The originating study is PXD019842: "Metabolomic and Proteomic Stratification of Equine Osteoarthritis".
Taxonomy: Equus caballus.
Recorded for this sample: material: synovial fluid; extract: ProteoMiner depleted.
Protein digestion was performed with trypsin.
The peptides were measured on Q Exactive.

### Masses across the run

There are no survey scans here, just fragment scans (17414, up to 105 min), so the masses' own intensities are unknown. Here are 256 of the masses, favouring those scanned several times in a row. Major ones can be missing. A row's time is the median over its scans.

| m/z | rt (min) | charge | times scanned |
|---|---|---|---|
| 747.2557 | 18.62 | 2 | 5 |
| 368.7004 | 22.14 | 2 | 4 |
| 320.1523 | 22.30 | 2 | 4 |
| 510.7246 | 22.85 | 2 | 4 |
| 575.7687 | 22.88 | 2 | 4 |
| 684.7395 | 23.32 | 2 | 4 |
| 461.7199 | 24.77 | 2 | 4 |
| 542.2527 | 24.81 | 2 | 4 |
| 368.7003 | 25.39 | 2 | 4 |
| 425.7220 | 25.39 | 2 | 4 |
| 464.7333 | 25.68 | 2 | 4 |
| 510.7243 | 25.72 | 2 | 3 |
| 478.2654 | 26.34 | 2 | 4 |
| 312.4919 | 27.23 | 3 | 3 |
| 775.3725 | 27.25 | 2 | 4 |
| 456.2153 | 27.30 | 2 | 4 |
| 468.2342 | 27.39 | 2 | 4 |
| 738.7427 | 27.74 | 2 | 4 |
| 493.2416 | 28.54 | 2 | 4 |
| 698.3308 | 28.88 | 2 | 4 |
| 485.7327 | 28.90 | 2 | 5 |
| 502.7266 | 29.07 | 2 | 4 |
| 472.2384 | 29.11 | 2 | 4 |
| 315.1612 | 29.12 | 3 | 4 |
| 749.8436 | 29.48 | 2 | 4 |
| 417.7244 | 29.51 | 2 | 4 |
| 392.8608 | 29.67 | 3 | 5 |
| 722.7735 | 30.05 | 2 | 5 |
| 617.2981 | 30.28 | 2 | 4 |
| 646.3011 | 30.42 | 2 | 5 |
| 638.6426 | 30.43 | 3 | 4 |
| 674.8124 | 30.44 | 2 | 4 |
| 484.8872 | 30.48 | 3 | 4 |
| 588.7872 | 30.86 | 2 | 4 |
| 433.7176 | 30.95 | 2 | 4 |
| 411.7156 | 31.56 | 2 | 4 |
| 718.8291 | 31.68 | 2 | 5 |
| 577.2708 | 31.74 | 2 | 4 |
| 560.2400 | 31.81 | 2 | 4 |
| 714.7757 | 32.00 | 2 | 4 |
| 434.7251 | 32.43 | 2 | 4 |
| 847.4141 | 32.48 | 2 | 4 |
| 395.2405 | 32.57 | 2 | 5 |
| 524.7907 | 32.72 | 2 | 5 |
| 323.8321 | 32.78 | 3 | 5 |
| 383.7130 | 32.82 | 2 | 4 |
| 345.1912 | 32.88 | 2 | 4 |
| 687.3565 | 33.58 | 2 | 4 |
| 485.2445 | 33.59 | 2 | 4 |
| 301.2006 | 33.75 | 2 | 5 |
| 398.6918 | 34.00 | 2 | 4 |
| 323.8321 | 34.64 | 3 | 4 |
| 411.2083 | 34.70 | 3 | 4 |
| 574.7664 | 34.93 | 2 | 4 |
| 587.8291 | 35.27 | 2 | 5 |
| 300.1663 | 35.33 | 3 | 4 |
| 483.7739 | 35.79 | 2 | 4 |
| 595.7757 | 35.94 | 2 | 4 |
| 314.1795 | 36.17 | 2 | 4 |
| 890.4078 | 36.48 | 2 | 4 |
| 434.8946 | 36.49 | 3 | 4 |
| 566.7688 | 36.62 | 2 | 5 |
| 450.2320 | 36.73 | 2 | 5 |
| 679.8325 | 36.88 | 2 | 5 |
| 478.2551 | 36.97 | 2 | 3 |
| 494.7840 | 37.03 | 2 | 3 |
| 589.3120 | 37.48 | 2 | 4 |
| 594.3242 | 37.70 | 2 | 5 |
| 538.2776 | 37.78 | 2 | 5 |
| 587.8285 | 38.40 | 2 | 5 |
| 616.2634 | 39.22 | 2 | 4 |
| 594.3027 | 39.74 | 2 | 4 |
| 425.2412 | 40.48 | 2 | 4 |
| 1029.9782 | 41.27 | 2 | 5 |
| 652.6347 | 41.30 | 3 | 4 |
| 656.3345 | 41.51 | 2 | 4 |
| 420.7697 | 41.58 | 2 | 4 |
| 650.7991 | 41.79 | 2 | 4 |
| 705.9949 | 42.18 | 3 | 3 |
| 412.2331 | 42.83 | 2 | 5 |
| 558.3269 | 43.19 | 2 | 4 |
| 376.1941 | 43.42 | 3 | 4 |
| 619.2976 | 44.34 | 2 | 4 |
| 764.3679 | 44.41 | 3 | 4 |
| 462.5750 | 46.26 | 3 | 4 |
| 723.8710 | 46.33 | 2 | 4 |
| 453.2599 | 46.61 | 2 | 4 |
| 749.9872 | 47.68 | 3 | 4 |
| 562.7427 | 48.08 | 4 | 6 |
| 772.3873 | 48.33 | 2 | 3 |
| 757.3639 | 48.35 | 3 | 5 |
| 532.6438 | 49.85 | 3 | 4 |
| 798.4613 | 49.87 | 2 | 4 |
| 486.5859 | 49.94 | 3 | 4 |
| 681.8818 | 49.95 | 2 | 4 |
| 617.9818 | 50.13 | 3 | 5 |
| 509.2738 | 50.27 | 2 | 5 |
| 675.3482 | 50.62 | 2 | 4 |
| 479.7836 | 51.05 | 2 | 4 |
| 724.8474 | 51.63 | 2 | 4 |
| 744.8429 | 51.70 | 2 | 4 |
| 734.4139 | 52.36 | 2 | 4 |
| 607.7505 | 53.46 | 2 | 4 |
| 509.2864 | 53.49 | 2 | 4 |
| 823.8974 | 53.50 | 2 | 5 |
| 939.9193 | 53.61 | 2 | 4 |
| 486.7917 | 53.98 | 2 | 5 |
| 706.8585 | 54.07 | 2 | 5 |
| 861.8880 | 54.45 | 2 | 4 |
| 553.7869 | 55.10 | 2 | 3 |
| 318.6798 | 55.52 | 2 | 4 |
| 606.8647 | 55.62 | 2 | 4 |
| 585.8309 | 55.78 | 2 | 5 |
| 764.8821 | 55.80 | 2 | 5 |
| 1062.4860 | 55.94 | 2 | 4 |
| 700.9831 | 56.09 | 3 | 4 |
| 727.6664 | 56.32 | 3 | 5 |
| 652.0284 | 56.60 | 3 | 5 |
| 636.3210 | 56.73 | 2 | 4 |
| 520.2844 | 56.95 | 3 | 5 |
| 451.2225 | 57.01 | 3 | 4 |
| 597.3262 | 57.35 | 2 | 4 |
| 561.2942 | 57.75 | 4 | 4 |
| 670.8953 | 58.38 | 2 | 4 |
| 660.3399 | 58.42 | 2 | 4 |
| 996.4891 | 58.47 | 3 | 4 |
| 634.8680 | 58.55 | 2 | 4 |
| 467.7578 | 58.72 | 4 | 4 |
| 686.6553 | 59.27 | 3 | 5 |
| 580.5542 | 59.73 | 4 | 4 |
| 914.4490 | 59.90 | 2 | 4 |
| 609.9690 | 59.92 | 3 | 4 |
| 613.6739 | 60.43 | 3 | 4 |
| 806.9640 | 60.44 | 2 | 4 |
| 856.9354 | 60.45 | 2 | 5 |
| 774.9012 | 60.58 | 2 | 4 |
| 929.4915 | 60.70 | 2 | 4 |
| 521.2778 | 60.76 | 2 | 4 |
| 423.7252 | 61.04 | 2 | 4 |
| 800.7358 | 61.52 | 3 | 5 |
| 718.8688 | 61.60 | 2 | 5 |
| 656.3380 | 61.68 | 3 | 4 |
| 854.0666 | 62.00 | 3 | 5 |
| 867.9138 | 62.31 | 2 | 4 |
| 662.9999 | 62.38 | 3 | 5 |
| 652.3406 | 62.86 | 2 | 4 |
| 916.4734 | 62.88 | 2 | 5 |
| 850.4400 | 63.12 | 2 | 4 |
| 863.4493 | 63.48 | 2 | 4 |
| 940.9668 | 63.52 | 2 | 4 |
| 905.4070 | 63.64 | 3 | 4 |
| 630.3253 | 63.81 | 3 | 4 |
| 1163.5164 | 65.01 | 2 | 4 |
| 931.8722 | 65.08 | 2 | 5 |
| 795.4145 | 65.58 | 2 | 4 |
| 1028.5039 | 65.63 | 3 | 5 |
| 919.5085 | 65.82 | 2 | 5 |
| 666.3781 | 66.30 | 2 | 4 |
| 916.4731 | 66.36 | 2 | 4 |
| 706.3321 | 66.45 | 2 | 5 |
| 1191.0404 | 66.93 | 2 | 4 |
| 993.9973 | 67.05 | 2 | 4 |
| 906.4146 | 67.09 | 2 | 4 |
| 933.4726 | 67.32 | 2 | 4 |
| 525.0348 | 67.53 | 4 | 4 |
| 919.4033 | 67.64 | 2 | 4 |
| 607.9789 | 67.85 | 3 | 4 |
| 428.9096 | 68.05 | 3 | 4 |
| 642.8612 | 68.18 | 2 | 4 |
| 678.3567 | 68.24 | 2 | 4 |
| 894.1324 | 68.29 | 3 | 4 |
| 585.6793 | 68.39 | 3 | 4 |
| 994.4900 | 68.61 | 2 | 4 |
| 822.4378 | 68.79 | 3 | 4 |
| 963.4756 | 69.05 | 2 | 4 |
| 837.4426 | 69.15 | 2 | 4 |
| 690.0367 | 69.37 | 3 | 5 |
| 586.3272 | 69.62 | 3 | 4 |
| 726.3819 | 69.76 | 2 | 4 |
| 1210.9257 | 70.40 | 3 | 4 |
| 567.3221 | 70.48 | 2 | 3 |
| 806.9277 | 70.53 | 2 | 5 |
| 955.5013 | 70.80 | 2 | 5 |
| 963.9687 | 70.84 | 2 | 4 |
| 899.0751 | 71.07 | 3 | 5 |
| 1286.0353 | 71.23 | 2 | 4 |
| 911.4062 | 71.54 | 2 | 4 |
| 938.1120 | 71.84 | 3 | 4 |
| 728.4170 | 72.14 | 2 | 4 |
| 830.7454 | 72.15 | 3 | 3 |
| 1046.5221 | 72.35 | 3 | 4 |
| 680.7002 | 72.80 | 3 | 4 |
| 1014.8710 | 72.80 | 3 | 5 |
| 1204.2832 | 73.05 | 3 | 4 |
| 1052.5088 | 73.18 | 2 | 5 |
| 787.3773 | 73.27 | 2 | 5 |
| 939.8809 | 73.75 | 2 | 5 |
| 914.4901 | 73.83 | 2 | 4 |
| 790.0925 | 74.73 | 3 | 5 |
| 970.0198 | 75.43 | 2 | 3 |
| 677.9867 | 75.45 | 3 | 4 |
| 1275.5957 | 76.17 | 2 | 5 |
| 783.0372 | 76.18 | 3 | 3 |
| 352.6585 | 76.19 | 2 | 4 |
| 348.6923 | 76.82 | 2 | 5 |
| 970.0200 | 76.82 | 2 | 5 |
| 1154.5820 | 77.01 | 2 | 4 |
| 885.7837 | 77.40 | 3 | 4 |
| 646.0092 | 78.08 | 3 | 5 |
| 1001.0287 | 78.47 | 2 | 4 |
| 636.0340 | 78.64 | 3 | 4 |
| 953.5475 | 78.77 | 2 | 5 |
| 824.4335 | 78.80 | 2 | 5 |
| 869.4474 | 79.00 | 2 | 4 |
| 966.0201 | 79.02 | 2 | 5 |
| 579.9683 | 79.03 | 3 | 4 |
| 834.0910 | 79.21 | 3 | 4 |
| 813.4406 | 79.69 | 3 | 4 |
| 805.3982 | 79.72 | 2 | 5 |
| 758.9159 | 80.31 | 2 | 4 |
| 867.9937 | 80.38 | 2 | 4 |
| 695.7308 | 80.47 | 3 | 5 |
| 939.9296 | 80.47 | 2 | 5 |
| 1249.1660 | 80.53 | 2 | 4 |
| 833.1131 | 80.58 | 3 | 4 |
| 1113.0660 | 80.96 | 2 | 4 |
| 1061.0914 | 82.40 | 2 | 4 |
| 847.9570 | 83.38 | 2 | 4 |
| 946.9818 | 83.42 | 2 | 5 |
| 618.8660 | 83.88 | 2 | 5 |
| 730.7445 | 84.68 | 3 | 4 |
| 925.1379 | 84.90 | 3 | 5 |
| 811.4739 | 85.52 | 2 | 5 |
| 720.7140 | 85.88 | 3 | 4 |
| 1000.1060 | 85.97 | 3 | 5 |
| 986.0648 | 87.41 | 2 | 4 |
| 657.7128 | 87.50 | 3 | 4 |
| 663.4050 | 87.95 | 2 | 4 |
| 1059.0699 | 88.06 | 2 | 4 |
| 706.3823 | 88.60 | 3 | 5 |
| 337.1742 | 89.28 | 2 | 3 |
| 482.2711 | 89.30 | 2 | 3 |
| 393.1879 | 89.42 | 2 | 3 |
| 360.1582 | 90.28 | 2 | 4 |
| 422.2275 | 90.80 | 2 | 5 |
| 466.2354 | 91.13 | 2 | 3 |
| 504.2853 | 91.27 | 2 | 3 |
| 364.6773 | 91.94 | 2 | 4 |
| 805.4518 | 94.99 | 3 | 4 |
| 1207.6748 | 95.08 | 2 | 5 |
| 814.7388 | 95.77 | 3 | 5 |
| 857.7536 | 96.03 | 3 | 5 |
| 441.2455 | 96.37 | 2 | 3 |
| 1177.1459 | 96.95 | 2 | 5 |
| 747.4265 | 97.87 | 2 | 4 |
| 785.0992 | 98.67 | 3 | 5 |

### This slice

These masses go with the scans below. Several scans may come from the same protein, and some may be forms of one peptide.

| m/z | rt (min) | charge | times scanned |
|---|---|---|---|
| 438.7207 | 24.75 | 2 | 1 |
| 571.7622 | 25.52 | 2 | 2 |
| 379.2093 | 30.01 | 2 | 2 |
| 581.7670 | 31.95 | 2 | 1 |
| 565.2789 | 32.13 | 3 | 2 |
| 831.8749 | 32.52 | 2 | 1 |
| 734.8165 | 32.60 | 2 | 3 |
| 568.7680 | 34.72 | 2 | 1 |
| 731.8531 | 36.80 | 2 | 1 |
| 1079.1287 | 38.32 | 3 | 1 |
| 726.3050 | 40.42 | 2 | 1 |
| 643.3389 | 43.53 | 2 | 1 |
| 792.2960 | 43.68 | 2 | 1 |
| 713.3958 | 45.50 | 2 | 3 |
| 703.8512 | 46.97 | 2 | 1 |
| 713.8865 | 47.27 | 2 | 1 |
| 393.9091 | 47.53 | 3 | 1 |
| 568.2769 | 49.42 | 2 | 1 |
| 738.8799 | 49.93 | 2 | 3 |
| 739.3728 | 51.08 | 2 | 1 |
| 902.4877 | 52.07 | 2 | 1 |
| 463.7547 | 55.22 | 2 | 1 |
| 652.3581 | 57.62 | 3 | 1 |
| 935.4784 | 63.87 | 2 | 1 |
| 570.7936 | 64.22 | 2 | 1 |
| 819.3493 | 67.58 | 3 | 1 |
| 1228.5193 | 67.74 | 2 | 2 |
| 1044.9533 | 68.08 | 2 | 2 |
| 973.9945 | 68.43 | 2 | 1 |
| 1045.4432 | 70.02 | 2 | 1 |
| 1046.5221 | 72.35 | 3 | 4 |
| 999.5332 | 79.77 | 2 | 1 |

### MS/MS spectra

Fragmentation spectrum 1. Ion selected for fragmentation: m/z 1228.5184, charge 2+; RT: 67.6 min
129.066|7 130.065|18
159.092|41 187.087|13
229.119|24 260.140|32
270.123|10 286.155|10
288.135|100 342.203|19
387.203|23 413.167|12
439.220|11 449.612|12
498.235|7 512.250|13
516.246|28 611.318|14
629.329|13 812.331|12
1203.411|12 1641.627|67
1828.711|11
Matches:
1. TWVELWPEADEC(+57.02)QDEEYEK 90%
From: Complement C3 (C3, A0A9L0RG95)
Peak identities:
129.066|7(?) 130.065|18(?)
159.092|41(Imm-W) 187.087|13(?)
229.119|24(VE internal) 260.140|32(a2)
270.123|10(b2-H2O) 286.155|10(WV internal)
288.135|100(b2) 342.203|19(VEL internal)
387.203|23(b3) 413.167|12(PEAD internal)
439.220|11(y3) 449.612|12(?)
498.235|7(b4-H2O) 512.250|13(?)
516.246|28(b4) 611.318|14(b5-H2O)
629.329|13(b5) 812.331|12(y6)
1203.411|12(?) 1641.627|67(y13)
1828.711|11(?)

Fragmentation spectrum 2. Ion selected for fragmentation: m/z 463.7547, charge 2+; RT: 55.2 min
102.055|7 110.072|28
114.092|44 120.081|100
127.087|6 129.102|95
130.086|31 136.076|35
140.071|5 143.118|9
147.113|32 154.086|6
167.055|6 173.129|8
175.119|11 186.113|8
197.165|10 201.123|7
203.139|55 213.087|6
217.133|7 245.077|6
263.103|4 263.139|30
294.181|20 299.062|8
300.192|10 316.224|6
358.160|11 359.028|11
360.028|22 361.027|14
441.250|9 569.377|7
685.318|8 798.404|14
Matches:
1. KLEDFFK 99%
From: Sorting nexin (SNX6, A0A9L0TTN2)
Peak identities:
102.055|7(Imm-E) 110.072|28(?)
114.092|44(?) 120.081|100(Imm-F)
127.087|6(?) 129.102|95(y1-H2O)
130.086|31(y1-NH3) 136.076|35(?)
140.071|5(?) 143.118|9(?)
147.113|32(y1) 154.086|6(?)
167.055|6(?) 173.129|8(?)
175.119|11(?) 186.113|8(?)
197.165|10(?) 201.123|7(?)
203.139|55(?) 213.087|6(?)
217.133|7(?) 245.077|6(?)
263.103|4(?) 263.139|30(?)
294.181|20(y2) 299.062|8(?)
300.192|10(?) 316.224|6(?)
358.160|11(LED internal) 359.028|11(?)
360.028|22(?) 361.027|14(?)
441.250|9(y3) 569.377|7(?)
685.318|8(y5) 798.404|14(y6)

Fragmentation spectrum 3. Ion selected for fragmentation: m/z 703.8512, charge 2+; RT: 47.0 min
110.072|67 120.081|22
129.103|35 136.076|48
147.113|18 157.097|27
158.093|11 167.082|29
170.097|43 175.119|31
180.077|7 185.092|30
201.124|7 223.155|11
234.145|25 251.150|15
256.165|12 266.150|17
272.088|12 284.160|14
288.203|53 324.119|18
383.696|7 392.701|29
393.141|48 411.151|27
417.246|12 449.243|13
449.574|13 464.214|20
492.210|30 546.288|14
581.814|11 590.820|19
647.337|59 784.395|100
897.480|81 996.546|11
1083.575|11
Matches:
1. (-17.03)-QDPSVLHTEELR 99%
From: Hsc70-interacting protein-like protein (A0A3Q2HLY5)
Peak identities:
110.072|67(Imm-H) 120.081|22(?)
129.103|35(?) 136.076|48(?)
147.113|18(?) 157.097|27(PS-CO internal)
158.093|11(y1-NH3) 167.082|29(PS-H2O internal)
170.097|43(?) 175.119|31(y1)
180.077|7(?) 185.092|30(PS internal)
201.124|7(?) 223.155|11(LH-CO internal)
234.145|25(?) 251.150|15(LH internal)
256.165|12(?) 266.150|17(PSV-H2O internal)
272.088|12(?) 284.160|14(PSV internal)
288.203|53(y2) 324.119|18(b3)
383.696|7(y6-H2O++) 392.701|29(y6++)
393.141|48(b4-H2O) 411.151|27(b4)
417.246|12(y3) 449.243|13(y7++)
449.574|13(?) 464.214|20(?)
492.210|30(b5-H2O) 546.288|14(y4)
581.814|11(y10-H2O++) 590.820|19(y10++)
647.337|59(y5) 784.395|100(y6)
897.480|81(y7) 996.546|11(y8)
1083.575|11(y9)

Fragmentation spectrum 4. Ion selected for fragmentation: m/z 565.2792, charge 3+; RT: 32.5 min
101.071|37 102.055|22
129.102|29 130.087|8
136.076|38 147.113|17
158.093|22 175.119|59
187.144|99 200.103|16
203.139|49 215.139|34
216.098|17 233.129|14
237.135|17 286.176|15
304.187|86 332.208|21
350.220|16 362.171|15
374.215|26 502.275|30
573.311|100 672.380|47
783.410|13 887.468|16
Matches:
1. TLTSM(+15.99)QESQVAQQAR 99%
From: Apolipoprotein C-III (APOC3, P0DN28)
Peak identities:
101.071|37(Imm-Q) 102.055|22(Imm-E)
129.102|29(?) 130.087|8(?)
136.076|38(?) 147.113|17(?)
158.093|22(y1-NH3) 175.119|59(y1)
187.144|99(a2) 200.103|16(AQ internal)
203.139|49(?) 215.139|34(b2)
216.098|17(SQ internal) 233.129|14(?)
237.135|17(?) 286.176|15(?)
304.187|86(?) 332.208|21(?)
350.220|16(?) 362.171|15(?)
374.215|26(y3) 502.275|30(y4)
573.311|100(y5) 672.380|47(y6)
783.410|13(y7-NH3) 887.468|16(y8)

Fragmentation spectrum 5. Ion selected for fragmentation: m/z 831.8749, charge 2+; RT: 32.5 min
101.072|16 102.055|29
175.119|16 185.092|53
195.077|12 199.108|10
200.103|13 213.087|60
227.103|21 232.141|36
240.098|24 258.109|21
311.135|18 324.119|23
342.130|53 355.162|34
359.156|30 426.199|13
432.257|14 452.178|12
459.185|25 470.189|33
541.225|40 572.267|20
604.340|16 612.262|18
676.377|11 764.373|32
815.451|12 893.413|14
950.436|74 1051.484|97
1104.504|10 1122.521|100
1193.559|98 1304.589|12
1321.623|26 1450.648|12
Matches:
1. DPEQAATGEC(+57.02)TATVGR 99%
From: Thiol proteinase inhibitor (KNG1, A0A5F5PUE2)
Peak identities:
101.072|16(Imm-Q) 102.055|29(Imm-E)
175.119|16(y1) 185.092|53(a2)
195.077|12(b2-H2O) 199.108|10(PE-CO internal)
200.103|13(QA internal) 213.087|60(b2)
227.103|21(PE internal) 232.141|36(y2)
240.098|24(EQ-H2O internal) 258.109|21(EQ internal)
311.135|18(?) 324.119|23(b3-H2O)
342.130|53(b3) 355.162|34(PEQ internal)
359.156|30(ATGE internal) 426.199|13(PEQA internal)
432.257|14(y4) 452.178|12(b4-H2O)
459.185|25(?) 470.189|33(b4)
541.225|40(b5) 572.267|20(?)
604.340|16(y6) 612.262|18(b6)
676.377|11(?) 764.373|32(y7)
815.451|12(?) 893.413|14(y8)
950.436|74(y9) 1051.484|97(y10)
1104.504|10(y11-H2O) 1122.521|100(y11)
1193.559|98(y12) 1304.589|12(y13-NH3)
1321.623|26(y13) 1450.648|12(y14)

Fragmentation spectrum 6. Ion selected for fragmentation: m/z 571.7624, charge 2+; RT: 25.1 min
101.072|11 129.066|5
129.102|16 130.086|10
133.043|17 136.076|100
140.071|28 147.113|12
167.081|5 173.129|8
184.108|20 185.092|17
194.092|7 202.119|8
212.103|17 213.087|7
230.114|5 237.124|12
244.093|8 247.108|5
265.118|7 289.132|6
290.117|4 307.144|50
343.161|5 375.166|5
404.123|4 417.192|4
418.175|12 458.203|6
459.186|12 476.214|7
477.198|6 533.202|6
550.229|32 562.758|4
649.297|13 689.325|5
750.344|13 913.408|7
Matches:
1. QTYTVN(+0.98)QC(+57.02)K 55%
2. QTYTVNQ(+0.98)C(+57.02)K 45%
Too few site-determining ions to place the modification firmly.
From: Ceruloplasmin (CP, F6PQ46)
Peak identities (top candidate):
101.072|11(a1) 129.066|5(?)
129.102|16(y1-H2O) 130.086|10(y1-NH3)
133.043|17(Imm-C(cam)) 136.076|100(Imm-Y)
140.071|28(?) 147.113|12(y1)
167.081|5(?) 173.129|8(?)
184.108|20(?) 185.092|17(?)
194.092|7(?) 202.119|8(a2)
212.103|17(b2-H2O) 213.087|7(b2-NH3)
230.114|5(b2) 237.124|12(TY-CO internal)
244.093|8(N(+0.98)Q internal) 247.108|5(TY-H2O internal)
265.118|7(TY internal) 289.132|6(y2-H2O)
290.117|4(y2-NH3) 307.144|50(y2)
343.161|5(VN(+0.98)Q internal) 375.166|5(b3-H2O)
404.123|4(N(+0.98)QC(+57.02) internal) 417.192|4(y3-H2O)
418.175|12(y3-NH3) 458.203|6(?)
459.186|12(?) 476.214|7(b4-H2O)
477.198|6(b4-NH3) 533.202|6(y4-NH3)
550.229|32(y4) 562.758|4(prec-H2O++)
649.297|13(y5) 689.325|5(?)
750.344|13(y6) 913.408|7(y7)

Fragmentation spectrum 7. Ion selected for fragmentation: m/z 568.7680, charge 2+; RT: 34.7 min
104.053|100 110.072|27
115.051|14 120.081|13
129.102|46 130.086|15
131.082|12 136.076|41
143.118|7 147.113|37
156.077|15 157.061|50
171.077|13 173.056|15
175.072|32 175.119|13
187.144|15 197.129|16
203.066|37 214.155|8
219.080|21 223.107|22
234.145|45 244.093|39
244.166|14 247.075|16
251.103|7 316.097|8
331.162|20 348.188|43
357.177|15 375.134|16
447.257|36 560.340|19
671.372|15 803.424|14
Matches:
1. SDMDQIVNSK 99%
From: Niban apoptosis regulator 1 (NIBAN1, A0A9L0THA7)
Peak identities:
104.053|100(Imm-M) 110.072|27(?)
115.051|14(?) 120.081|13(?)
129.102|46(y1-H2O) 130.086|15(y1-NH3)
131.082|12(?) 136.076|41(?)
143.118|7(?) 147.113|37(y1)
156.077|15(?) 157.061|50(?)
171.077|13(?) 173.056|15(?)
175.072|32(a2) 175.119|13(?)
187.144|15(?) 197.129|16(?)
203.066|37(b2) 214.155|8(?)
219.080|21(DM-CO internal) 223.107|22(?)
234.145|45(y2) 244.093|39(DQ internal)
244.166|14(?) 247.075|16(DM internal)
251.103|7(?) 316.097|8(b3-H2O)
331.162|20(y3-NH3) 348.188|43(y3)
357.177|15(DQI internal) 375.134|16(MDQ internal)
447.257|36(y4) 560.340|19(y5)
671.372|15(y6-NH3) 803.424|14(y7)

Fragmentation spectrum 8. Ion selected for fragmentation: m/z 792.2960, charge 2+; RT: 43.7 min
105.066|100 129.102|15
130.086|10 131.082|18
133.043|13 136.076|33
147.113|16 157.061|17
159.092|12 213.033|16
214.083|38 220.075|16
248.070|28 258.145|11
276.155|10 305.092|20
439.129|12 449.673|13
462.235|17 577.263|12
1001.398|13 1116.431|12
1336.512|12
Matches:
1. SC(+57.02)GYDTC(+57.02)YDWEK 99%
From: Complement component C6 (C6, A0A5F5PZ48)
Peak identities:
105.066|100(?) 129.102|15(y1-H2O)
130.086|10(y1-NH3) 131.082|18(?)
133.043|13(Imm-C(cam)) 136.076|33(Imm-Y)
147.113|16(y1) 157.061|17(?)
159.092|12(Imm-W) 213.033|16(?)
214.083|38(?) 220.075|16(a2)
248.070|28(b2) 258.145|11(y2-H2O)
276.155|10(y2) 305.092|20(b3)
439.129|12(C(+57.02)YD internal) 449.673|13(?)
462.235|17(y3) 577.263|12(y4)
1001.398|13(y7) 1116.431|12(y8)
1336.512|12(y10)

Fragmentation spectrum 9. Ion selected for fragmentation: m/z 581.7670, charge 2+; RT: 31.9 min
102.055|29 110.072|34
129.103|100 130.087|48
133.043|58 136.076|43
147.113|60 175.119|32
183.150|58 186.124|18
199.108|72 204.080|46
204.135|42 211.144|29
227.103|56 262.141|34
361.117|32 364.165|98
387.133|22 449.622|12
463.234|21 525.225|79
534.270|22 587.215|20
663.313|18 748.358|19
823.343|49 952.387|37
Matches:
1. LPEC(+57.02)EAVC(+57.02)GK 99%
From: Haptoglobin (LOC100067869, F6XWM5)
Peak identities:
102.055|29(Imm-E) 110.072|34(?)
129.103|100(y1-H2O) 130.087|48(y1-NH3)
133.043|58(Imm-C(cam)) 136.076|43(?)
147.113|60(y1) 175.119|32(?)
183.150|58(a2) 186.124|18(y2-H2O)
199.108|72(PE-CO internal) 204.080|46(?)
204.135|42(y2) 211.144|29(b2)
227.103|56(PE internal) 262.141|34(?)
361.117|32(C(+57.02)EA internal) 364.165|98(y3)
387.133|22(PEC(+57.02) internal) 449.622|12(?)
463.234|21(y4) 525.225|79(y9++)
534.270|22(y5) 587.215|20(PEC(+57.02)EA internal)
663.313|18(y6) 748.358|19(?)
823.343|49(y7) 952.387|37(y8)

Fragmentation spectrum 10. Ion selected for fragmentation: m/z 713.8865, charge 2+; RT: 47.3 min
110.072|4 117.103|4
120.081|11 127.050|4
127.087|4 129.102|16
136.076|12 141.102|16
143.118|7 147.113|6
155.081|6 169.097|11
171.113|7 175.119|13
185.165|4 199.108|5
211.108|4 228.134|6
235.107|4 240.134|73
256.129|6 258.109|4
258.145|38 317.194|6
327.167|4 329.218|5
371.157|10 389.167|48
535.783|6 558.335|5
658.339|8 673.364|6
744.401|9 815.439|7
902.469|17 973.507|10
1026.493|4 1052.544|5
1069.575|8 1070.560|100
Matches:
1. GSLVPASAAN(+0.98)LQAAR 95%
From: Inter-alpha-trypsin inhibitor heavy chain H1 (ITIH1, A0A9L0S1S1)
Peak identities:
110.072|4(?) 117.103|4(?)
120.081|11(?) 127.050|4(b2-H2O)
127.087|4(?) 129.102|16(?)
136.076|12(?) 141.102|16(PA-CO internal)
143.118|7(?) 147.113|6(?)
155.081|6(?) 169.097|11(PA internal)
171.113|7(?) 175.119|13(y1)
185.165|4(?) 199.108|5(?)
211.108|4(?) 228.134|6(?)
235.107|4(?) 240.134|73(b3-H2O)
256.129|6(PAS internal) 258.109|4(AAN(+0.98) internal)
258.145|38(b3) 317.194|6(y3)
327.167|4(PASA internal) 329.218|5(?)
371.157|10(?) 389.167|48(?)
535.783|6(y11++) 558.335|5(y5)
658.339|8(?) 673.364|6(y6)
744.401|9(y7) 815.439|7(y8)
902.469|17(y9) 973.507|10(y10)
1026.493|4(?) 1052.544|5(y11-H2O)
1069.575|8(?) 1070.560|100(y11)

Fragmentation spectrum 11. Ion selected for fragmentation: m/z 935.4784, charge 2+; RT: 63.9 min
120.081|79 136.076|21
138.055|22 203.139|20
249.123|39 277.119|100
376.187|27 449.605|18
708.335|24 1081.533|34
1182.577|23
Matches:
1. FEVALQTPLYC(+57.02)SLNSK 90%
From: CD109 antigen (CD109, A0A3Q2H3X2)
Peak identities:
120.081|79(Imm-F) 136.076|21(Imm-Y)
138.055|22(?) 203.139|20(?)
249.123|39(a2) 277.119|100(b2)
376.187|27(b3) 449.605|18(?)
708.335|24(y6) 1081.533|34(y9)
1182.577|23(y10)

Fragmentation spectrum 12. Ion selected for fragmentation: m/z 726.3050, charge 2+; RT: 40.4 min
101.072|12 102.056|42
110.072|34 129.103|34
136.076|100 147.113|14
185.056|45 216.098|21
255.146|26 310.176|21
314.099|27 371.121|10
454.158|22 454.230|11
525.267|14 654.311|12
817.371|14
Matches:
1. SN(-17.03)EGTYYESQYK 75%
From: Ceruloplasmin (CP, F6PQ46), if the peptide is right
Peak identities:
101.072|12(Imm-Q) 102.056|42(Imm-E)
110.072|34(?) 129.103|34(y1-H2O)
136.076|100(Imm-Y) 147.113|14(y1)
185.056|45(b2) 216.098|21(SQ internal)
255.146|26(?) 310.176|21(y2)
314.099|27(b3) 371.121|10(b4)
454.158|22(b5-H2O) 454.230|11(?)
525.267|14(y4) 654.311|12(y5)
817.371|14(y6)

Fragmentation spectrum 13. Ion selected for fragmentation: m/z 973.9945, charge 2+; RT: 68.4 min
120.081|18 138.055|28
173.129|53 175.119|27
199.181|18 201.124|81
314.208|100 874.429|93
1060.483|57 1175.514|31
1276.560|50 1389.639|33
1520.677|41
Matches:
1. SILIMLTDGEPTEGVTDR 99%
From: Inter-alpha-trypsin inhibitor heavy chain H1 (ITIH1, A0A9L0S1S1)
Peak identities:
120.081|18(?) 138.055|28(?)
173.129|53(a2) 175.119|27(y1)
199.181|18(?) 201.124|81(b2)
314.208|100(b3) 874.429|93(y8)
1060.483|57(y10) 1175.514|31(y11)
1276.560|50(y12) 1389.639|33(y13)
1520.677|41(y14)

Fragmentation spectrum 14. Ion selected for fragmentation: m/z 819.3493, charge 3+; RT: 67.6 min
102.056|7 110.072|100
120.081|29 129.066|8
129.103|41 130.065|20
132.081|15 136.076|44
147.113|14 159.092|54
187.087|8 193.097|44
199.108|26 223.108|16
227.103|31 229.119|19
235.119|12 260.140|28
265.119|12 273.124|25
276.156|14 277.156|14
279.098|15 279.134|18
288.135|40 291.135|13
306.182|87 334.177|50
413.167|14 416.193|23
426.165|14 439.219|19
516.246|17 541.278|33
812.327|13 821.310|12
The same neutral mass as scan 1, in a different charge state and at about the same time. Recurring here: that scan's b2, b4, y3 and y6.
Matches:
1. TWVELWPEADEC(+57.02)QDEEYEK 90%
From: Complement C3 (C3, A0A9L0RG95)
Peak identities:
102.056|7(Imm-E) 110.072|100(?)
120.081|29(?) 129.066|8(?)
129.103|41(y1-H2O) 130.065|20(?)
132.081|15(?) 136.076|44(Imm-Y)
147.113|14(y1) 159.092|54(Imm-W)
187.087|8(?) 193.097|44(?)
199.108|26(?) 223.108|16(?)
227.103|31(?) 229.119|19(?)
235.119|12(?) 260.140|28(a2)
265.119|12(?) 273.124|25(?)
276.156|14(y2) 277.156|14(?)
279.098|15(?) 279.134|18(?)
288.135|40(b2) 291.135|13(?)
306.182|87(?) 334.177|50(?)
413.167|14(PEAD internal) 416.193|23(?)
426.165|14(?) 439.219|19(y3)
516.246|17(b4) 541.278|33(?)
812.327|13(y6) 821.310|12(y13++)

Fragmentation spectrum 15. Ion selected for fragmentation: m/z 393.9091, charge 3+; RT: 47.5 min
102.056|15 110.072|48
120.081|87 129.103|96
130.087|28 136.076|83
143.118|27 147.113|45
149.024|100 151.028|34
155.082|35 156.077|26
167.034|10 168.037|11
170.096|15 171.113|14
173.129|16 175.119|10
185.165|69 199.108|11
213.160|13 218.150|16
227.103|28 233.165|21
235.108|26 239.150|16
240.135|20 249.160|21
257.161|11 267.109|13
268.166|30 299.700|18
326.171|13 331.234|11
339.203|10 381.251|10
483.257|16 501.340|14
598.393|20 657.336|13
Matches:
1. KQPEVPGLLAK 99%
From: Niban apoptosis regulator 1 (NIBAN1, A0A9L0THA7)
Peak identities:
102.056|15(Imm-E) 110.072|48(?)
120.081|87(b2-H2O++) 129.103|96(y1-H2O)
130.087|28(y1-NH3) 136.076|83(?)
143.118|27(?) 147.113|45(y1)
149.024|100(?) 151.028|34(?)
155.082|35(?) 156.077|26(?)
167.034|10(?) 168.037|11(?)
170.096|15(?) 171.113|14(?)
173.129|16(?) 175.119|10(?)
185.165|69(?) 199.108|11(?)
213.160|13(?) 218.150|16(y2)
227.103|28(?) 233.165|21(?)
235.108|26(?) 239.150|16(b2-H2O)
240.135|20(b2-NH3) 249.160|21(?)
257.161|11(b2) 267.109|13(?)
268.166|30(PGL internal) 299.700|18(y6++)
326.171|13(PEV internal) 331.234|11(y3)
339.203|10(?) 381.251|10(PGLL internal)
483.257|16(b4) 501.340|14(y5)
598.393|20(y6) 657.336|13(?)

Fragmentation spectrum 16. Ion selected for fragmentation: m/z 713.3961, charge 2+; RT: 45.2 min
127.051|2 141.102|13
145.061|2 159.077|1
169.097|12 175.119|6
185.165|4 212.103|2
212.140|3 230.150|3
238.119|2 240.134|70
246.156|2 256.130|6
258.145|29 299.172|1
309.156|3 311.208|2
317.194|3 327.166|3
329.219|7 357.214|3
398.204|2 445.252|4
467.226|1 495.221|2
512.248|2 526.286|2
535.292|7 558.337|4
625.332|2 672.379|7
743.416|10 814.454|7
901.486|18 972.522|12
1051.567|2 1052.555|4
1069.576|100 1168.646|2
Compared with scan 10, the neutral mass is about 0.98 Da lighter. Shared peaks include that scan's b3, y1, y3 and y5. Moved by the same mass: scan 10's y6 to 672.379, y7 to 743.416, y8 to 814.454, y9 to 901.486, y10 to 972.522.
Matches:
1. GSLVPASAANLQAAR 99%
From: Inter-alpha-trypsin inhibitor heavy chain H1 (ITIH1, A0A9L0S1S1)
Peak identities:
127.051|2(b2-H2O) 141.102|13(PA-CO internal)
145.061|2(b2) 159.077|1(AS internal)
169.097|12(PA internal) 175.119|6(y1)
185.165|4(?) 212.103|2(?)
212.140|3(?) 230.150|3(a3)
238.119|2(PAS-H2O internal) 240.134|70(b3-H2O)
246.156|2(y2) 256.130|6(PAS internal)
258.145|29(b3) 299.172|1(ANL internal)
309.156|3(?) 311.208|2(?)
317.194|3(y3) 327.166|3(PASA internal)
329.219|7(a4) 357.214|3(b4)
398.204|2(PASAA internal) 445.252|4(y4)
467.226|1(?) 495.221|2(?)
512.248|2(PASAAN internal) 526.286|2(y11-H2O++)
535.292|7(y11++) 558.337|4(y5)
625.332|2(?) 672.379|7(y6)
743.416|10(y7) 814.454|7(y8)
901.486|18(y9) 972.522|12(y10)
1051.567|2(y11-H2O) 1052.555|4(y11-NH3)
1069.576|100(y11) 1168.646|2(y12)

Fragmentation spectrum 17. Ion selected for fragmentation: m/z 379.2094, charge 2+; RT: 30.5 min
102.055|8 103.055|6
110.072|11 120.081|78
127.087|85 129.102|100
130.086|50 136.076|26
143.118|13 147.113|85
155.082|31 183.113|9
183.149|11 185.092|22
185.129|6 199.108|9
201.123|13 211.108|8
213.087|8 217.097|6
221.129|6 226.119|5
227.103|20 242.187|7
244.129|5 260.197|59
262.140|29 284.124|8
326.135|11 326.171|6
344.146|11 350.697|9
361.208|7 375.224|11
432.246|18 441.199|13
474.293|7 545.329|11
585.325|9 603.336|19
Matches:
1. GPEVDLK 90%
From: AHNAK nucleoprotein (AHNAK, A0A3Q2HJF2)
Peak identities:
102.055|8(Imm-E) 103.055|6(?)
110.072|11(?) 120.081|78(?)
127.087|85(a2) 129.102|100(y1-H2O)
130.086|50(y1-NH3) 136.076|26(?)
143.118|13(?) 147.113|85(y1)
155.082|31(b2) 183.113|9(?)
183.149|11(?) 185.092|22(?)
185.129|6(?) 199.108|9(PE-CO internal)
201.123|13(?) 211.108|8(?)
213.087|8(?) 217.097|6(?)
221.129|6(?) 226.119|5(?)
227.103|20(PE internal) 242.187|7(y2-H2O)
244.129|5(?) 260.197|59(y2)
262.140|29(?) 284.124|8(b3)
326.135|11(EVD-H2O internal) 326.171|6(PEV internal)
344.146|11(EVD internal) 350.697|9(y6++)
361.208|7(?) 375.224|11(y3)
432.246|18(?) 441.199|13(PEVD internal)
474.293|7(y4) 545.329|11(?)
585.325|9(y5-H2O) 603.336|19(y5)

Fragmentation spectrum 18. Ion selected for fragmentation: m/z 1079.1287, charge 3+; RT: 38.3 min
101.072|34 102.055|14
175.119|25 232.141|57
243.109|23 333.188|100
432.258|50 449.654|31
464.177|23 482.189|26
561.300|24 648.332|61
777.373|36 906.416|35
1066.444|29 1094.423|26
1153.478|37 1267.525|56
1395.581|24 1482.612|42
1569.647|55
Matches:
1. EGETTQTYTEANQAAASSQNSC(+57.02)EESEVTGR 90%
From: Niban apoptosis regulator 1 (NIBAN1, A0A9L0THA7)
Peak identities:
101.072|34(Imm-Q) 102.055|14(a1)
175.119|25(y1) 232.141|57(y2)
243.109|23(NQ internal) 333.188|100(y3)
432.258|50(y4) 449.654|31(?)
464.177|23(?) 482.189|26(?)
561.300|24(y5) 648.332|61(y6)
777.373|36(y7) 906.416|35(y8)
1066.444|29(y9) 1094.423|26(?)
1153.478|37(y10) 1267.525|56(y11)
1395.581|24(y12) 1482.612|42(y13)
1569.647|55(y14)

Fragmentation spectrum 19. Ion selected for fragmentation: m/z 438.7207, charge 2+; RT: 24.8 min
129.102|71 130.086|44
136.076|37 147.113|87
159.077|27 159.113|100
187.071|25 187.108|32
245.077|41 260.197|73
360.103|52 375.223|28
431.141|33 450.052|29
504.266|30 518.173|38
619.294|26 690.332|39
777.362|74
Matches:
1. VSADEDLK 99%
From: Sorting nexin (SNX6, A0A9L0TTN2)
Peak identities:
129.102|71(y1-H2O) 130.086|44(y1-NH3)
136.076|37(?) 147.113|87(y1)
159.077|27(SA internal) 159.113|100(a2)
187.071|25(AD internal) 187.108|32(b2)
245.077|41(DE internal) 260.197|73(y2)
360.103|52(DED internal) 375.223|28(y3)
431.141|33(ADED internal) 450.052|29(?)
504.266|30(y4) 518.173|38(?)
619.294|26(y5) 690.332|39(y6)
777.362|74(y7)

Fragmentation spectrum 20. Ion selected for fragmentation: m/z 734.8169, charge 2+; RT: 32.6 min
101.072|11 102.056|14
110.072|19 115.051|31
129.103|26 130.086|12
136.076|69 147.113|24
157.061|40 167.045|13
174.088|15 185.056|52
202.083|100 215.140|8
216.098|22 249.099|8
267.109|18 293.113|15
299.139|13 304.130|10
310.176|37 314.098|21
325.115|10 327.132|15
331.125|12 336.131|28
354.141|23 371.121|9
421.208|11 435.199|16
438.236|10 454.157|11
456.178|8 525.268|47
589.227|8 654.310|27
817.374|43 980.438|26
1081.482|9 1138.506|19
Matches:
1. SNEGTYYESQYK 99%
From: Ceruloplasmin (CP, F6PQ46)
Peak identities:
101.072|11(Imm-Q) 102.056|14(Imm-E)
110.072|19(?) 115.051|31(?)
129.103|26(y1-H2O) 130.086|12(y1-NH3)
136.076|69(Imm-Y) 147.113|24(y1)
157.061|40(?) 167.045|13(?)
174.088|15(a2) 185.056|52(b2-NH3)
202.083|100(b2) 215.140|8(?)
216.098|22(SQ internal) 249.099|8(?)
267.109|18(?) 293.113|15(YE internal)
299.139|13(YY-CO internal) 304.130|10(?)
310.176|37(y2) 314.098|21(b3-NH3)
325.115|10(?) 327.132|15(YY internal)
331.125|12(b3) 336.131|28(?)
354.141|23(?) 371.121|9(b4-NH3)
421.208|11(y3-NH3) 435.199|16(?)
438.236|10(y3) 454.157|11(?)
456.178|8(YYE internal) 525.268|47(y4)
589.227|8(?) 654.310|27(y5)
817.374|43(y6) 980.438|26(y7)
1081.482|9(y8) 1138.506|19(y9)

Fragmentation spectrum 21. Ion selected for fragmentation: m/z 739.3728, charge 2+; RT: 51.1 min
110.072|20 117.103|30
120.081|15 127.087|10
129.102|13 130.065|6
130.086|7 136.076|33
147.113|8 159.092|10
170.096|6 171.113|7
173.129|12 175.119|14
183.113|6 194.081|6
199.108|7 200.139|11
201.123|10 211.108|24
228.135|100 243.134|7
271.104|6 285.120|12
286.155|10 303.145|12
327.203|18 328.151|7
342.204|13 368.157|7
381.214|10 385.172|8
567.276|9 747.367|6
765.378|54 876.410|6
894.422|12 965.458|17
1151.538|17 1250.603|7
Matches:
1. VQVWAQ(+0.98)PTGESFK 99%
From: Alpha-2-HS-glycoprotein (AHSG, A0A5F5Q0V8)
Peak identities:
110.072|20(?) 117.103|30(?)
120.081|15(Imm-F) 127.087|10(?)
129.102|13(y1-H2O) 130.065|6(?)
130.086|7(y1-NH3) 136.076|33(?)
147.113|8(y1) 159.092|10(Imm-W)
170.096|6(?) 171.113|7(PT-CO internal)
173.129|12(?) 175.119|14(?)
183.113|6(?) 194.081|6(?)
199.108|7(PT internal) 200.139|11(a2)
201.123|10(?) 211.108|24(b2-NH3)
228.135|100(b2) 243.134|7(?)
271.104|6(?) 285.120|12(?)
286.155|10(VW internal) 303.145|12(?)
327.203|18(b3) 328.151|7(Q(+0.98)PT internal)
342.204|13(?) 368.157|7(?)
381.214|10(y3) 385.172|8(Q(+0.98)PTG internal)
567.276|9(y5) 747.367|6(y7-H2O)
765.378|54(y7) 876.410|6(y8-H2O)
894.422|12(y8) 965.458|17(y9)
1151.538|17(y10) 1250.603|7(y11)

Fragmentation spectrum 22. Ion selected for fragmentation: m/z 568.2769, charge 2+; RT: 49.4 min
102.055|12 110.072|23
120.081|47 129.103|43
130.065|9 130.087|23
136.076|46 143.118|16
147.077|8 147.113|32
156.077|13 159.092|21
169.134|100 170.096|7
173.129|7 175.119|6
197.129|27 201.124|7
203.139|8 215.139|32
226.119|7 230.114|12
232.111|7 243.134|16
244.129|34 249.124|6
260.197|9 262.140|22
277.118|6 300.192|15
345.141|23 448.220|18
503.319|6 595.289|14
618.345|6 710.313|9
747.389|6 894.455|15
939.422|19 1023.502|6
Matches:
1. PVTQDFWDK 99%
From: Apolipoprotein A-I (APOA1, A0A9L0RR06)
Peak identities:
102.055|12(?) 110.072|23(?)
120.081|47(Imm-F) 129.103|43(y1-H2O)
130.065|9(?) 130.087|23(y1-NH3)
136.076|46(?) 143.118|16(?)
147.077|8(?) 147.113|32(y1)
156.077|13(?) 159.092|21(Imm-W)
169.134|100(a2) 170.096|7(?)
173.129|7(VT-CO internal) 175.119|6(?)
197.129|27(b2) 201.124|7(VT internal)
203.139|8(?) 215.139|32(?)
226.119|7(?) 230.114|12(TQ internal)
232.111|7(?) 243.134|16(?)
244.129|34(y2-H2O) 249.124|6(?)
260.197|9(?) 262.140|22(y2)
277.118|6(?) 300.192|15(?)
345.141|23(TQD internal) 448.220|18(y3)
503.319|6(?) 595.289|14(y4)
618.345|6(?) 710.313|9(y5)
747.389|6(?) 894.455|15(?)
939.422|19(y7) 1023.502|6(?)

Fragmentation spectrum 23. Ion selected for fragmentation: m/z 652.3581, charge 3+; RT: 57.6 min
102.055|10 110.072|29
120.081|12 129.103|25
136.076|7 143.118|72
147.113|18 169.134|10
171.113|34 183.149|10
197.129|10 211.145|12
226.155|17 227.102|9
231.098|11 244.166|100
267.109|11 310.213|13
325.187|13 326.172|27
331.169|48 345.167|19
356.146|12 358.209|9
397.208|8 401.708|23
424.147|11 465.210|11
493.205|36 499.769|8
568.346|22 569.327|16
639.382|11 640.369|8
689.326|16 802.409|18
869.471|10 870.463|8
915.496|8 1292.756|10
Matches: no reliable match

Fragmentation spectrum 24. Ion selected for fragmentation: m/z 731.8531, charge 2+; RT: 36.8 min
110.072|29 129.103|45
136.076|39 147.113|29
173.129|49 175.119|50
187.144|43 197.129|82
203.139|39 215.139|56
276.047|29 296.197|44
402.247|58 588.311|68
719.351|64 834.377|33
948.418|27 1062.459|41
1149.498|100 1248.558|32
Matches:
1. LTVSNNDMGEAGVR 99%
From: Ribonuclease inhibitor (RNH1, A0A3Q2GW51)
Peak identities:
110.072|29(?) 129.103|45(?)
136.076|39(?) 147.113|29(?)
173.129|49(?) 175.119|50(y1)
187.144|43(a2) 197.129|82(b2-H2O)
203.139|39(?) 215.139|56(b2)
276.047|29(?) 296.197|44(b3-H2O)
402.247|58(y4) 588.311|68(y6)
719.351|64(y7) 834.377|33(y8)
948.418|27(y9) 1062.459|41(y10)
1149.498|100(y11) 1248.558|32(y12)

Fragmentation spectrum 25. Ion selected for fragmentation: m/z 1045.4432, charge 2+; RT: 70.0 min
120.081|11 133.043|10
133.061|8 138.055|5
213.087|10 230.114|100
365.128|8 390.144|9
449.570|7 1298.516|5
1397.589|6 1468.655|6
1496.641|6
Matches:
1. C(+57.02)RDLGSFSEN(+0.98)MVVFGC(+57.02)PN 80%
From: Complement C3 (C3, A0A9L0RG95), if the peptide is right
Peak identities:
120.081|11(Imm-F) 133.043|10(a1)
133.061|8(y1) 138.055|5(?)
213.087|10(y2-NH3) 230.114|100(y2)
365.128|8(FGC(+57.02) internal) 390.144|9(y3)
449.570|7(?) 1298.516|5(b11)
1397.589|6(b12) 1468.655|6(a13)
1496.641|6(b13)

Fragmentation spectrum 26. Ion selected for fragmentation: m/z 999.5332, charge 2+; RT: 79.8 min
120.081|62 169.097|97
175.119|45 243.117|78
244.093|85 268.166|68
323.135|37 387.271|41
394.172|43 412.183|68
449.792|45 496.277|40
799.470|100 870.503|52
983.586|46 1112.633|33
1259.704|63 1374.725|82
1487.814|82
Matches:
1. ENPAVIDFELAPISDLVR 99%
From: Complement component C6 (C6, A0A5F5PZ48)
Peak identities:
120.081|62(Imm-F) 169.097|97(PA internal)
175.119|45(y1) 243.117|78(?)
244.093|85(b2) 268.166|68(PAV internal)
323.135|37(b3-H2O) 387.271|41(y3)
394.172|43(b4-H2O) 412.183|68(b4)
449.792|45(?) 496.277|40(PAVID internal)
799.470|100(y7) 870.503|52(y8)
983.586|46(y9) 1112.633|33(y10)
1259.704|63(y11) 1374.725|82(y12)
1487.814|82(y13)

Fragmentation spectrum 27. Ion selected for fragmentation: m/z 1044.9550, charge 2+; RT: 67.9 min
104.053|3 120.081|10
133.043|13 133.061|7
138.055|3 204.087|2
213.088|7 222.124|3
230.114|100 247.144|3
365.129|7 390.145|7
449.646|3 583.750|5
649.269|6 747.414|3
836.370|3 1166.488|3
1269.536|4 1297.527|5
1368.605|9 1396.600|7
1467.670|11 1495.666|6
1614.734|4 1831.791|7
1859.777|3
Matches:
1. C(+57.02)RDLGSFSENMVVFGC(+57.02)PN 90%
From: Complement C3 (C3, A0A9L0RG95)
Peak identities:
104.053|3(Imm-M) 120.081|10(Imm-F)
133.043|13(a1) 133.061|7(y1)
138.055|3(?) 204.087|2(?)
213.088|7(y2-NH3) 222.124|3(?)
230.114|100(y2) 247.144|3(VF internal)
365.129|7(FGC(+57.02) internal) 390.145|7(y3)
449.646|3(?) 583.750|5(b10++)
649.269|6(b11++) 747.414|3(?)
836.370|3(b7) 1166.488|3(b10)
1269.536|4(a11) 1297.527|5(b11)
1368.605|9(a12) 1396.600|7(b12)
1467.670|11(a13) 1495.666|6(b13)
1614.734|4(?) 1831.791|7(a16)
1859.777|3(b16)

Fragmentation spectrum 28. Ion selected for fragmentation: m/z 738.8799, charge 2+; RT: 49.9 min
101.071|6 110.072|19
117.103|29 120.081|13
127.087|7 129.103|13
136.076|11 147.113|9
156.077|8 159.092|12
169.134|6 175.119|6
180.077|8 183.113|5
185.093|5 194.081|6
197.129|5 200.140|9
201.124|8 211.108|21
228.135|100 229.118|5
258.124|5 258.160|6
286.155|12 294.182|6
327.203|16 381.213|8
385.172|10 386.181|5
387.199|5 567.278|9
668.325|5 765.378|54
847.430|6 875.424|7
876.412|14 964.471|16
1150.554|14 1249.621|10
Against scan 21, this peptide measures about 0.99 Da lighter. Shared peaks include scan 21's b2, b3, y1, y3, y5 and y7. Moved by the same mass: that scan's y9 to 964.471, y10 to 1150.554, y11 to 1249.621.
Matches:
1. VQVWAQPTGESFK 99%
From: Alpha-2-HS-glycoprotein (AHSG, A0A5F5Q0V8)
Peak identities:
101.071|6(Imm-Q) 110.072|19(?)
117.103|29(?) 120.081|13(Imm-F)
127.087|7(?) 129.103|13(y1-H2O)
136.076|11(?) 147.113|9(y1)
156.077|8(?) 159.092|12(Imm-W)
169.134|6(?) 175.119|6(?)
180.077|8(?) 183.113|5(?)
185.093|5(?) 194.081|6(?)
197.129|5(?) 200.140|9(a2)
201.124|8(?) 211.108|21(b2-NH3)
228.135|100(b2) 229.118|5(?)
258.124|5(WA internal) 258.160|6(VW-CO internal)
286.155|12(VW internal) 294.182|6(y2)
327.203|16(b3) 381.213|8(y3)
385.172|10(PTGE internal) 386.181|5(WAQ internal)
387.199|5(?) 567.278|9(y5)
668.325|5(y6) 765.378|54(y7)
847.430|6(?) 875.424|7(y8-H2O)
876.412|14(y8-NH3) 964.471|16(y9)
1150.554|14(y10) 1249.621|10(y11)

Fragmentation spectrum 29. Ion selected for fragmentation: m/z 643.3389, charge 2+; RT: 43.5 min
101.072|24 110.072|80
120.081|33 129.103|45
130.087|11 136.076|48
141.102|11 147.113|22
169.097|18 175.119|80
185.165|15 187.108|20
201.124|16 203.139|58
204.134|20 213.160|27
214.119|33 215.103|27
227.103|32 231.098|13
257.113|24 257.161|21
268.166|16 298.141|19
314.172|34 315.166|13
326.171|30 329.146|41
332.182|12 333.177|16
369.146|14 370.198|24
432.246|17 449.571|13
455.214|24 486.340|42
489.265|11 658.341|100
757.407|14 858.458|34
Matches:
1. GGVDVTVPEVEGK 99%
From: AHNAK nucleoprotein (AHNAK, A0A3Q2HJF2)
Peak identities:
101.072|24(?) 110.072|80(?)
120.081|33(?) 129.103|45(y1-H2O)
130.087|11(y1-NH3) 136.076|48(?)
141.102|11(?) 147.113|22(y1)
169.097|18(?) 175.119|80(?)
185.165|15(?) 187.108|20(y2-NH3)
201.124|16(?) 203.139|58(?)
204.134|20(y2) 213.160|27(?)
214.119|33(b3) 215.103|27(?)
227.103|32(?) 231.098|13(?)
257.113|24(?) 257.161|21(?)
268.166|16(?) 298.141|19(?)
314.172|34(VDV internal) 315.166|13(y3-H2O)
326.171|30(VPE internal) 329.146|41(b4)
332.182|12(?) 333.177|16(y3)
369.146|14(?) 370.198|24(?)
432.246|17(y4) 449.571|13(?)
455.214|24(PEVE internal) 486.340|42(?)
489.265|11(?) 658.341|100(y6)
757.407|14(y7) 858.458|34(y8)

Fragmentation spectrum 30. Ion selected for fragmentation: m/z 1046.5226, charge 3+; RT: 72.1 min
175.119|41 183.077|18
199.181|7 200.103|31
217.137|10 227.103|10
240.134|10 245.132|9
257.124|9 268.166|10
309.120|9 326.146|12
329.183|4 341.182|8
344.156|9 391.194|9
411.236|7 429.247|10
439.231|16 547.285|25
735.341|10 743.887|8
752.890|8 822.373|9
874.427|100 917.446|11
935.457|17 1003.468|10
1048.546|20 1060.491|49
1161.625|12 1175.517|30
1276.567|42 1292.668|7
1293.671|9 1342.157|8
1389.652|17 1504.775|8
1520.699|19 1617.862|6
Compared with scan 13, this peptide measures about 1190.57 Da heavier. Shared peaks include scan 13's y1, y8, y10, y11, y12, y13 and y14. Shifted by that mass: scan 13's b3 to 1504.775 (b15 here).
Matches:
1. AQGSLPEVSNHASILIMLTDGEPTEGVTDR 90%
From: Inter-alpha-trypsin inhibitor heavy chain H1 (ITIH1, A0A9L0S1S1)
Peak identities:
175.119|41(y1) 183.077|18(b2-NH3)
199.181|7(?) 200.103|31(b2)
217.137|10(IM-CO internal) 227.103|10(PE internal)
240.134|10(?) 245.132|9(IM internal)
257.124|9(b3) 268.166|10(?)
309.120|9(?) 326.146|12(b4-H2O)
329.183|4(?) 341.182|8(?)
344.156|9(b4) 391.194|9(y3)
411.236|7(?) 429.247|10(?)
439.231|16(b5-H2O) 547.285|25(y5)
735.341|10(?) 743.887|8(b15-H2O++)
752.890|8(b15++) 822.373|9(?)
874.427|100(y8) 917.446|11(?)
935.457|17(?) 1003.468|10(y9)
1048.546|20(?) 1060.491|49(y10)
1161.625|12(?) 1175.517|30(y11)
1276.567|42(y12) 1292.668|7(?)
1293.671|9(?) 1342.157|8(?)
1389.652|17(y13) 1504.775|8(b15)
1520.699|19(y14) 1617.862|6(b16)

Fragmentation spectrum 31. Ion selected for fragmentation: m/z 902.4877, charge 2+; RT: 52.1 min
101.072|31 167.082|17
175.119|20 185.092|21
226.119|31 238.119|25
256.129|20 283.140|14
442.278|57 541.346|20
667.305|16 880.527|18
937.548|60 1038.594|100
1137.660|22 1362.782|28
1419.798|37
Matches:
1. PSAEGPQVTGPIEVPVAR 99%
From: Cysteine-rich protein 2 (CRIP2, A0A9L0SV04)
Peak identities:
101.072|31(Imm-Q) 167.082|17(b2-H2O)
175.119|20(y1) 185.092|21(b2)
226.119|31(PQ internal) 238.119|25(b3-H2O)
256.129|20(b3) 283.140|14(GPQ internal)
442.278|57(y4) 541.346|20(y5)
667.305|16(b7) 880.527|18(y8)
937.548|60(y9) 1038.594|100(y10)
1137.660|22(y11) 1362.782|28(y13)
1419.798|37(y14)

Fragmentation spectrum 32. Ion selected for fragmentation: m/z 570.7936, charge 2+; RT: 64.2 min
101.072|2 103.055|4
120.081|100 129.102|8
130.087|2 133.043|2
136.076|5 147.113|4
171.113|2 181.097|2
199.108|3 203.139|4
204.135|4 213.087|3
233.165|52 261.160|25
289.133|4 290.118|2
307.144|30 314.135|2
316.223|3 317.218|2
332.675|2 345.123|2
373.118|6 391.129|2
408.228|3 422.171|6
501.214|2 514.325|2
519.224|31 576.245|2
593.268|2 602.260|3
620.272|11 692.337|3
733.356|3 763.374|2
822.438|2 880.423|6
Matches:
1. FLFLTPDC(+57.02)K 99%
From: Thiol proteinase inhibitor (KNG1, A0A5F5PUE2)
Peak identities:
101.072|2(?) 103.055|4(?)
120.081|100(Imm-F) 129.102|8(y1-H2O)
130.087|2(y1-NH3) 133.043|2(Imm-C(cam))
136.076|5(?) 147.113|4(y1)
171.113|2(TP-CO internal) 181.097|2(TP-H2O internal)
199.108|3(TP internal) 203.139|4(?)
204.135|4(?) 213.087|3(PD internal)
233.165|52(a2) 261.160|25(b2)
289.133|4(y2-H2O) 290.118|2(y2-NH3)
307.144|30(y2) 314.135|2(TPD internal)
316.223|3(?) 317.218|2(?)
332.675|2(?) 345.123|2(?)
373.118|6(PDC(+57.02) internal) 391.129|2(?)
408.228|3(b3) 422.171|6(y3)
501.214|2(y4-H2O) 514.325|2(?)
519.224|31(y4) 576.245|2(?)
593.268|2(?) 602.260|3(y5-H2O)
620.272|11(y5) 692.337|3(?)
733.356|3(y6) 763.374|2(?)
822.438|2(?) 880.423|6(y7)

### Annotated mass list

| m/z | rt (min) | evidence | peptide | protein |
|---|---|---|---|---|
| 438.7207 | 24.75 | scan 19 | VSADEDLK | SNX6 |
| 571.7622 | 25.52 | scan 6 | QTYTVN(+0.98)QC(+57.02)K (site uncertain) | Ceruloplasmin (F6PQ46) |
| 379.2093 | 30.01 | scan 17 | GPEVDLK | AHNAK |
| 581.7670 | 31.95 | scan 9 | LPEC(+57.02)EAVC(+57.02)GK | Haptoglobin (F6XWM5) |
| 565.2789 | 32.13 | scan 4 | TLTSM(+15.99)QESQVAQQAR | APOC3 |
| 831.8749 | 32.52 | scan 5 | DPEQAATGEC(+57.02)TATVGR | KNG1 |
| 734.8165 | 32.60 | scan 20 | SNEGTYYESQYK | Ceruloplasmin (F6PQ46) |
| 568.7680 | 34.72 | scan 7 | SDMDQIVNSK | NIBAN1 |
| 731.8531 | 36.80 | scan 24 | LTVSNNDMGEAGVR | RNH1 |
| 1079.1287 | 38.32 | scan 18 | EGETTQTYTEANQAAASSQNSC(+57.02)EESEVTGR | NIBAN1 |
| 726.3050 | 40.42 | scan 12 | SN(-17.03)EGTYYESQYK (uncertain) | Ceruloplasmin (F6PQ46), if the peptide is right |
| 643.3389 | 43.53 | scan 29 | GGVDVTVPEVEGK | AHNAK |
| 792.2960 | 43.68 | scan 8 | SC(+57.02)GYDTC(+57.02)YDWEK | Complement component C6 (A0A5F5PZ48) |
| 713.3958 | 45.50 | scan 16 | GSLVPASAANLQAAR | ITIH1 |
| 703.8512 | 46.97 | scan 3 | (-17.03)-QDPSVLHTEELR | Hsc70-interacting protein-like protein (A0A3Q2HLY5) |
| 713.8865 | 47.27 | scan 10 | GSLVPASAAN(+0.98)LQAAR | ITIH1 |
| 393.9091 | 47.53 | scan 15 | KQPEVPGLLAK | NIBAN1 |
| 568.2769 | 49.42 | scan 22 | PVTQDFWDK | APOA1 |
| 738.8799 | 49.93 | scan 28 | VQVWAQPTGESFK | AHSG |
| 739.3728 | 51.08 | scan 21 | VQVWAQ(+0.98)PTGESFK | AHSG |
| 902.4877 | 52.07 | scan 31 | PSAEGPQVTGPIEVPVAR | CRIP2 |
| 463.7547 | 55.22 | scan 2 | KLEDFFK | SNX6 |
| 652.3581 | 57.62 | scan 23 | not assigned | - |
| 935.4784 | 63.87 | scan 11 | FEVALQTPLYC(+57.02)SLNSK | CD109 |
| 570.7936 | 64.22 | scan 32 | FLFLTPDC(+57.02)K | KNG1 |
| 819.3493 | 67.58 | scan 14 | TWVELWPEADEC(+57.02)QDEEYEK | Complement C3 (A0A9L0RG95) |
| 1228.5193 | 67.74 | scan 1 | TWVELWPEADEC(+57.02)QDEEYEK | Complement C3 (A0A9L0RG95) |
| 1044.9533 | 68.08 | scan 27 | C(+57.02)RDLGSFSENMVVFGC(+57.02)PN | Complement C3 (A0A9L0RG95) |
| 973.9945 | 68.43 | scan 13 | SILIMLTDGEPTEGVTDR | ITIH1 |
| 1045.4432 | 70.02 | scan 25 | C(+57.02)RDLGSFSEN(+0.98)MVVFGC(+57.02)PN (uncertain) | Complement C3 (A0A9L0RG95), if the peptide is right |
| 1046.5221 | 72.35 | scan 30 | AQGSLPEVSNHASILIMLTDGEPTEGVTDR | ITIH1 |
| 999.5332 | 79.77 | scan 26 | ENPAVIDFELAPISDLVR | Complement component C6 (A0A5F5PZ48) |

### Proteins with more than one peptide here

- Scans 1, 14 and 27: 2 peptides of Complement C3 (C3, A0A9L0RG95). These scans cover residues 1699-1717 and 1719-1736 of its 1736 residues. Scan 25 may belong here too.
- Scans 2 and 19: 2 peptides of Sorting nexin (SNX6, A0A9L0TTN2). These scans cover residues 208-214 and 309-316 of its 431 residues.
- Scans 5 and 32: 2 peptides of Thiol proteinase inhibitor (KNG1, A0A5F5PUE2). These scans cover residues 97-112 and 213-221 of its 653 residues.
- Scans 6 and 20: 2 peptides of Ceruloplasmin (CP, F6PQ46). These scans cover residues 484-495 and 710-718 of its 1066 residues. Scan 12 may belong here too.
- Scans 7, 15 and 18: 3 peptides of Niban apoptosis regulator 1 (NIBAN1, A0A9L0THA7). These scans cover residues 311-320, 626-636 and 748-777 of its 937 residues.
- Scans 8 and 26: 2 peptides of Complement component C6 (C6, A0A5F5PZ48). These scans cover residues 498-515 and 881-892 of its 954 residues.
- Scans 10, 13, 16 and 30: 3 peptides of Inter-alpha-trypsin inhibitor heavy chain H1 (ITIH1, A0A9L0S1S1). These scans cover residues 341-355 and 383-412 of its 908 residues.
- Scans 17 and 29: 2 peptides of AHNAK nucleoprotein (AHNAK, A0A3Q2HJF2). These scans cover residues 585-597 and 2855-2861 of its 5885 residues.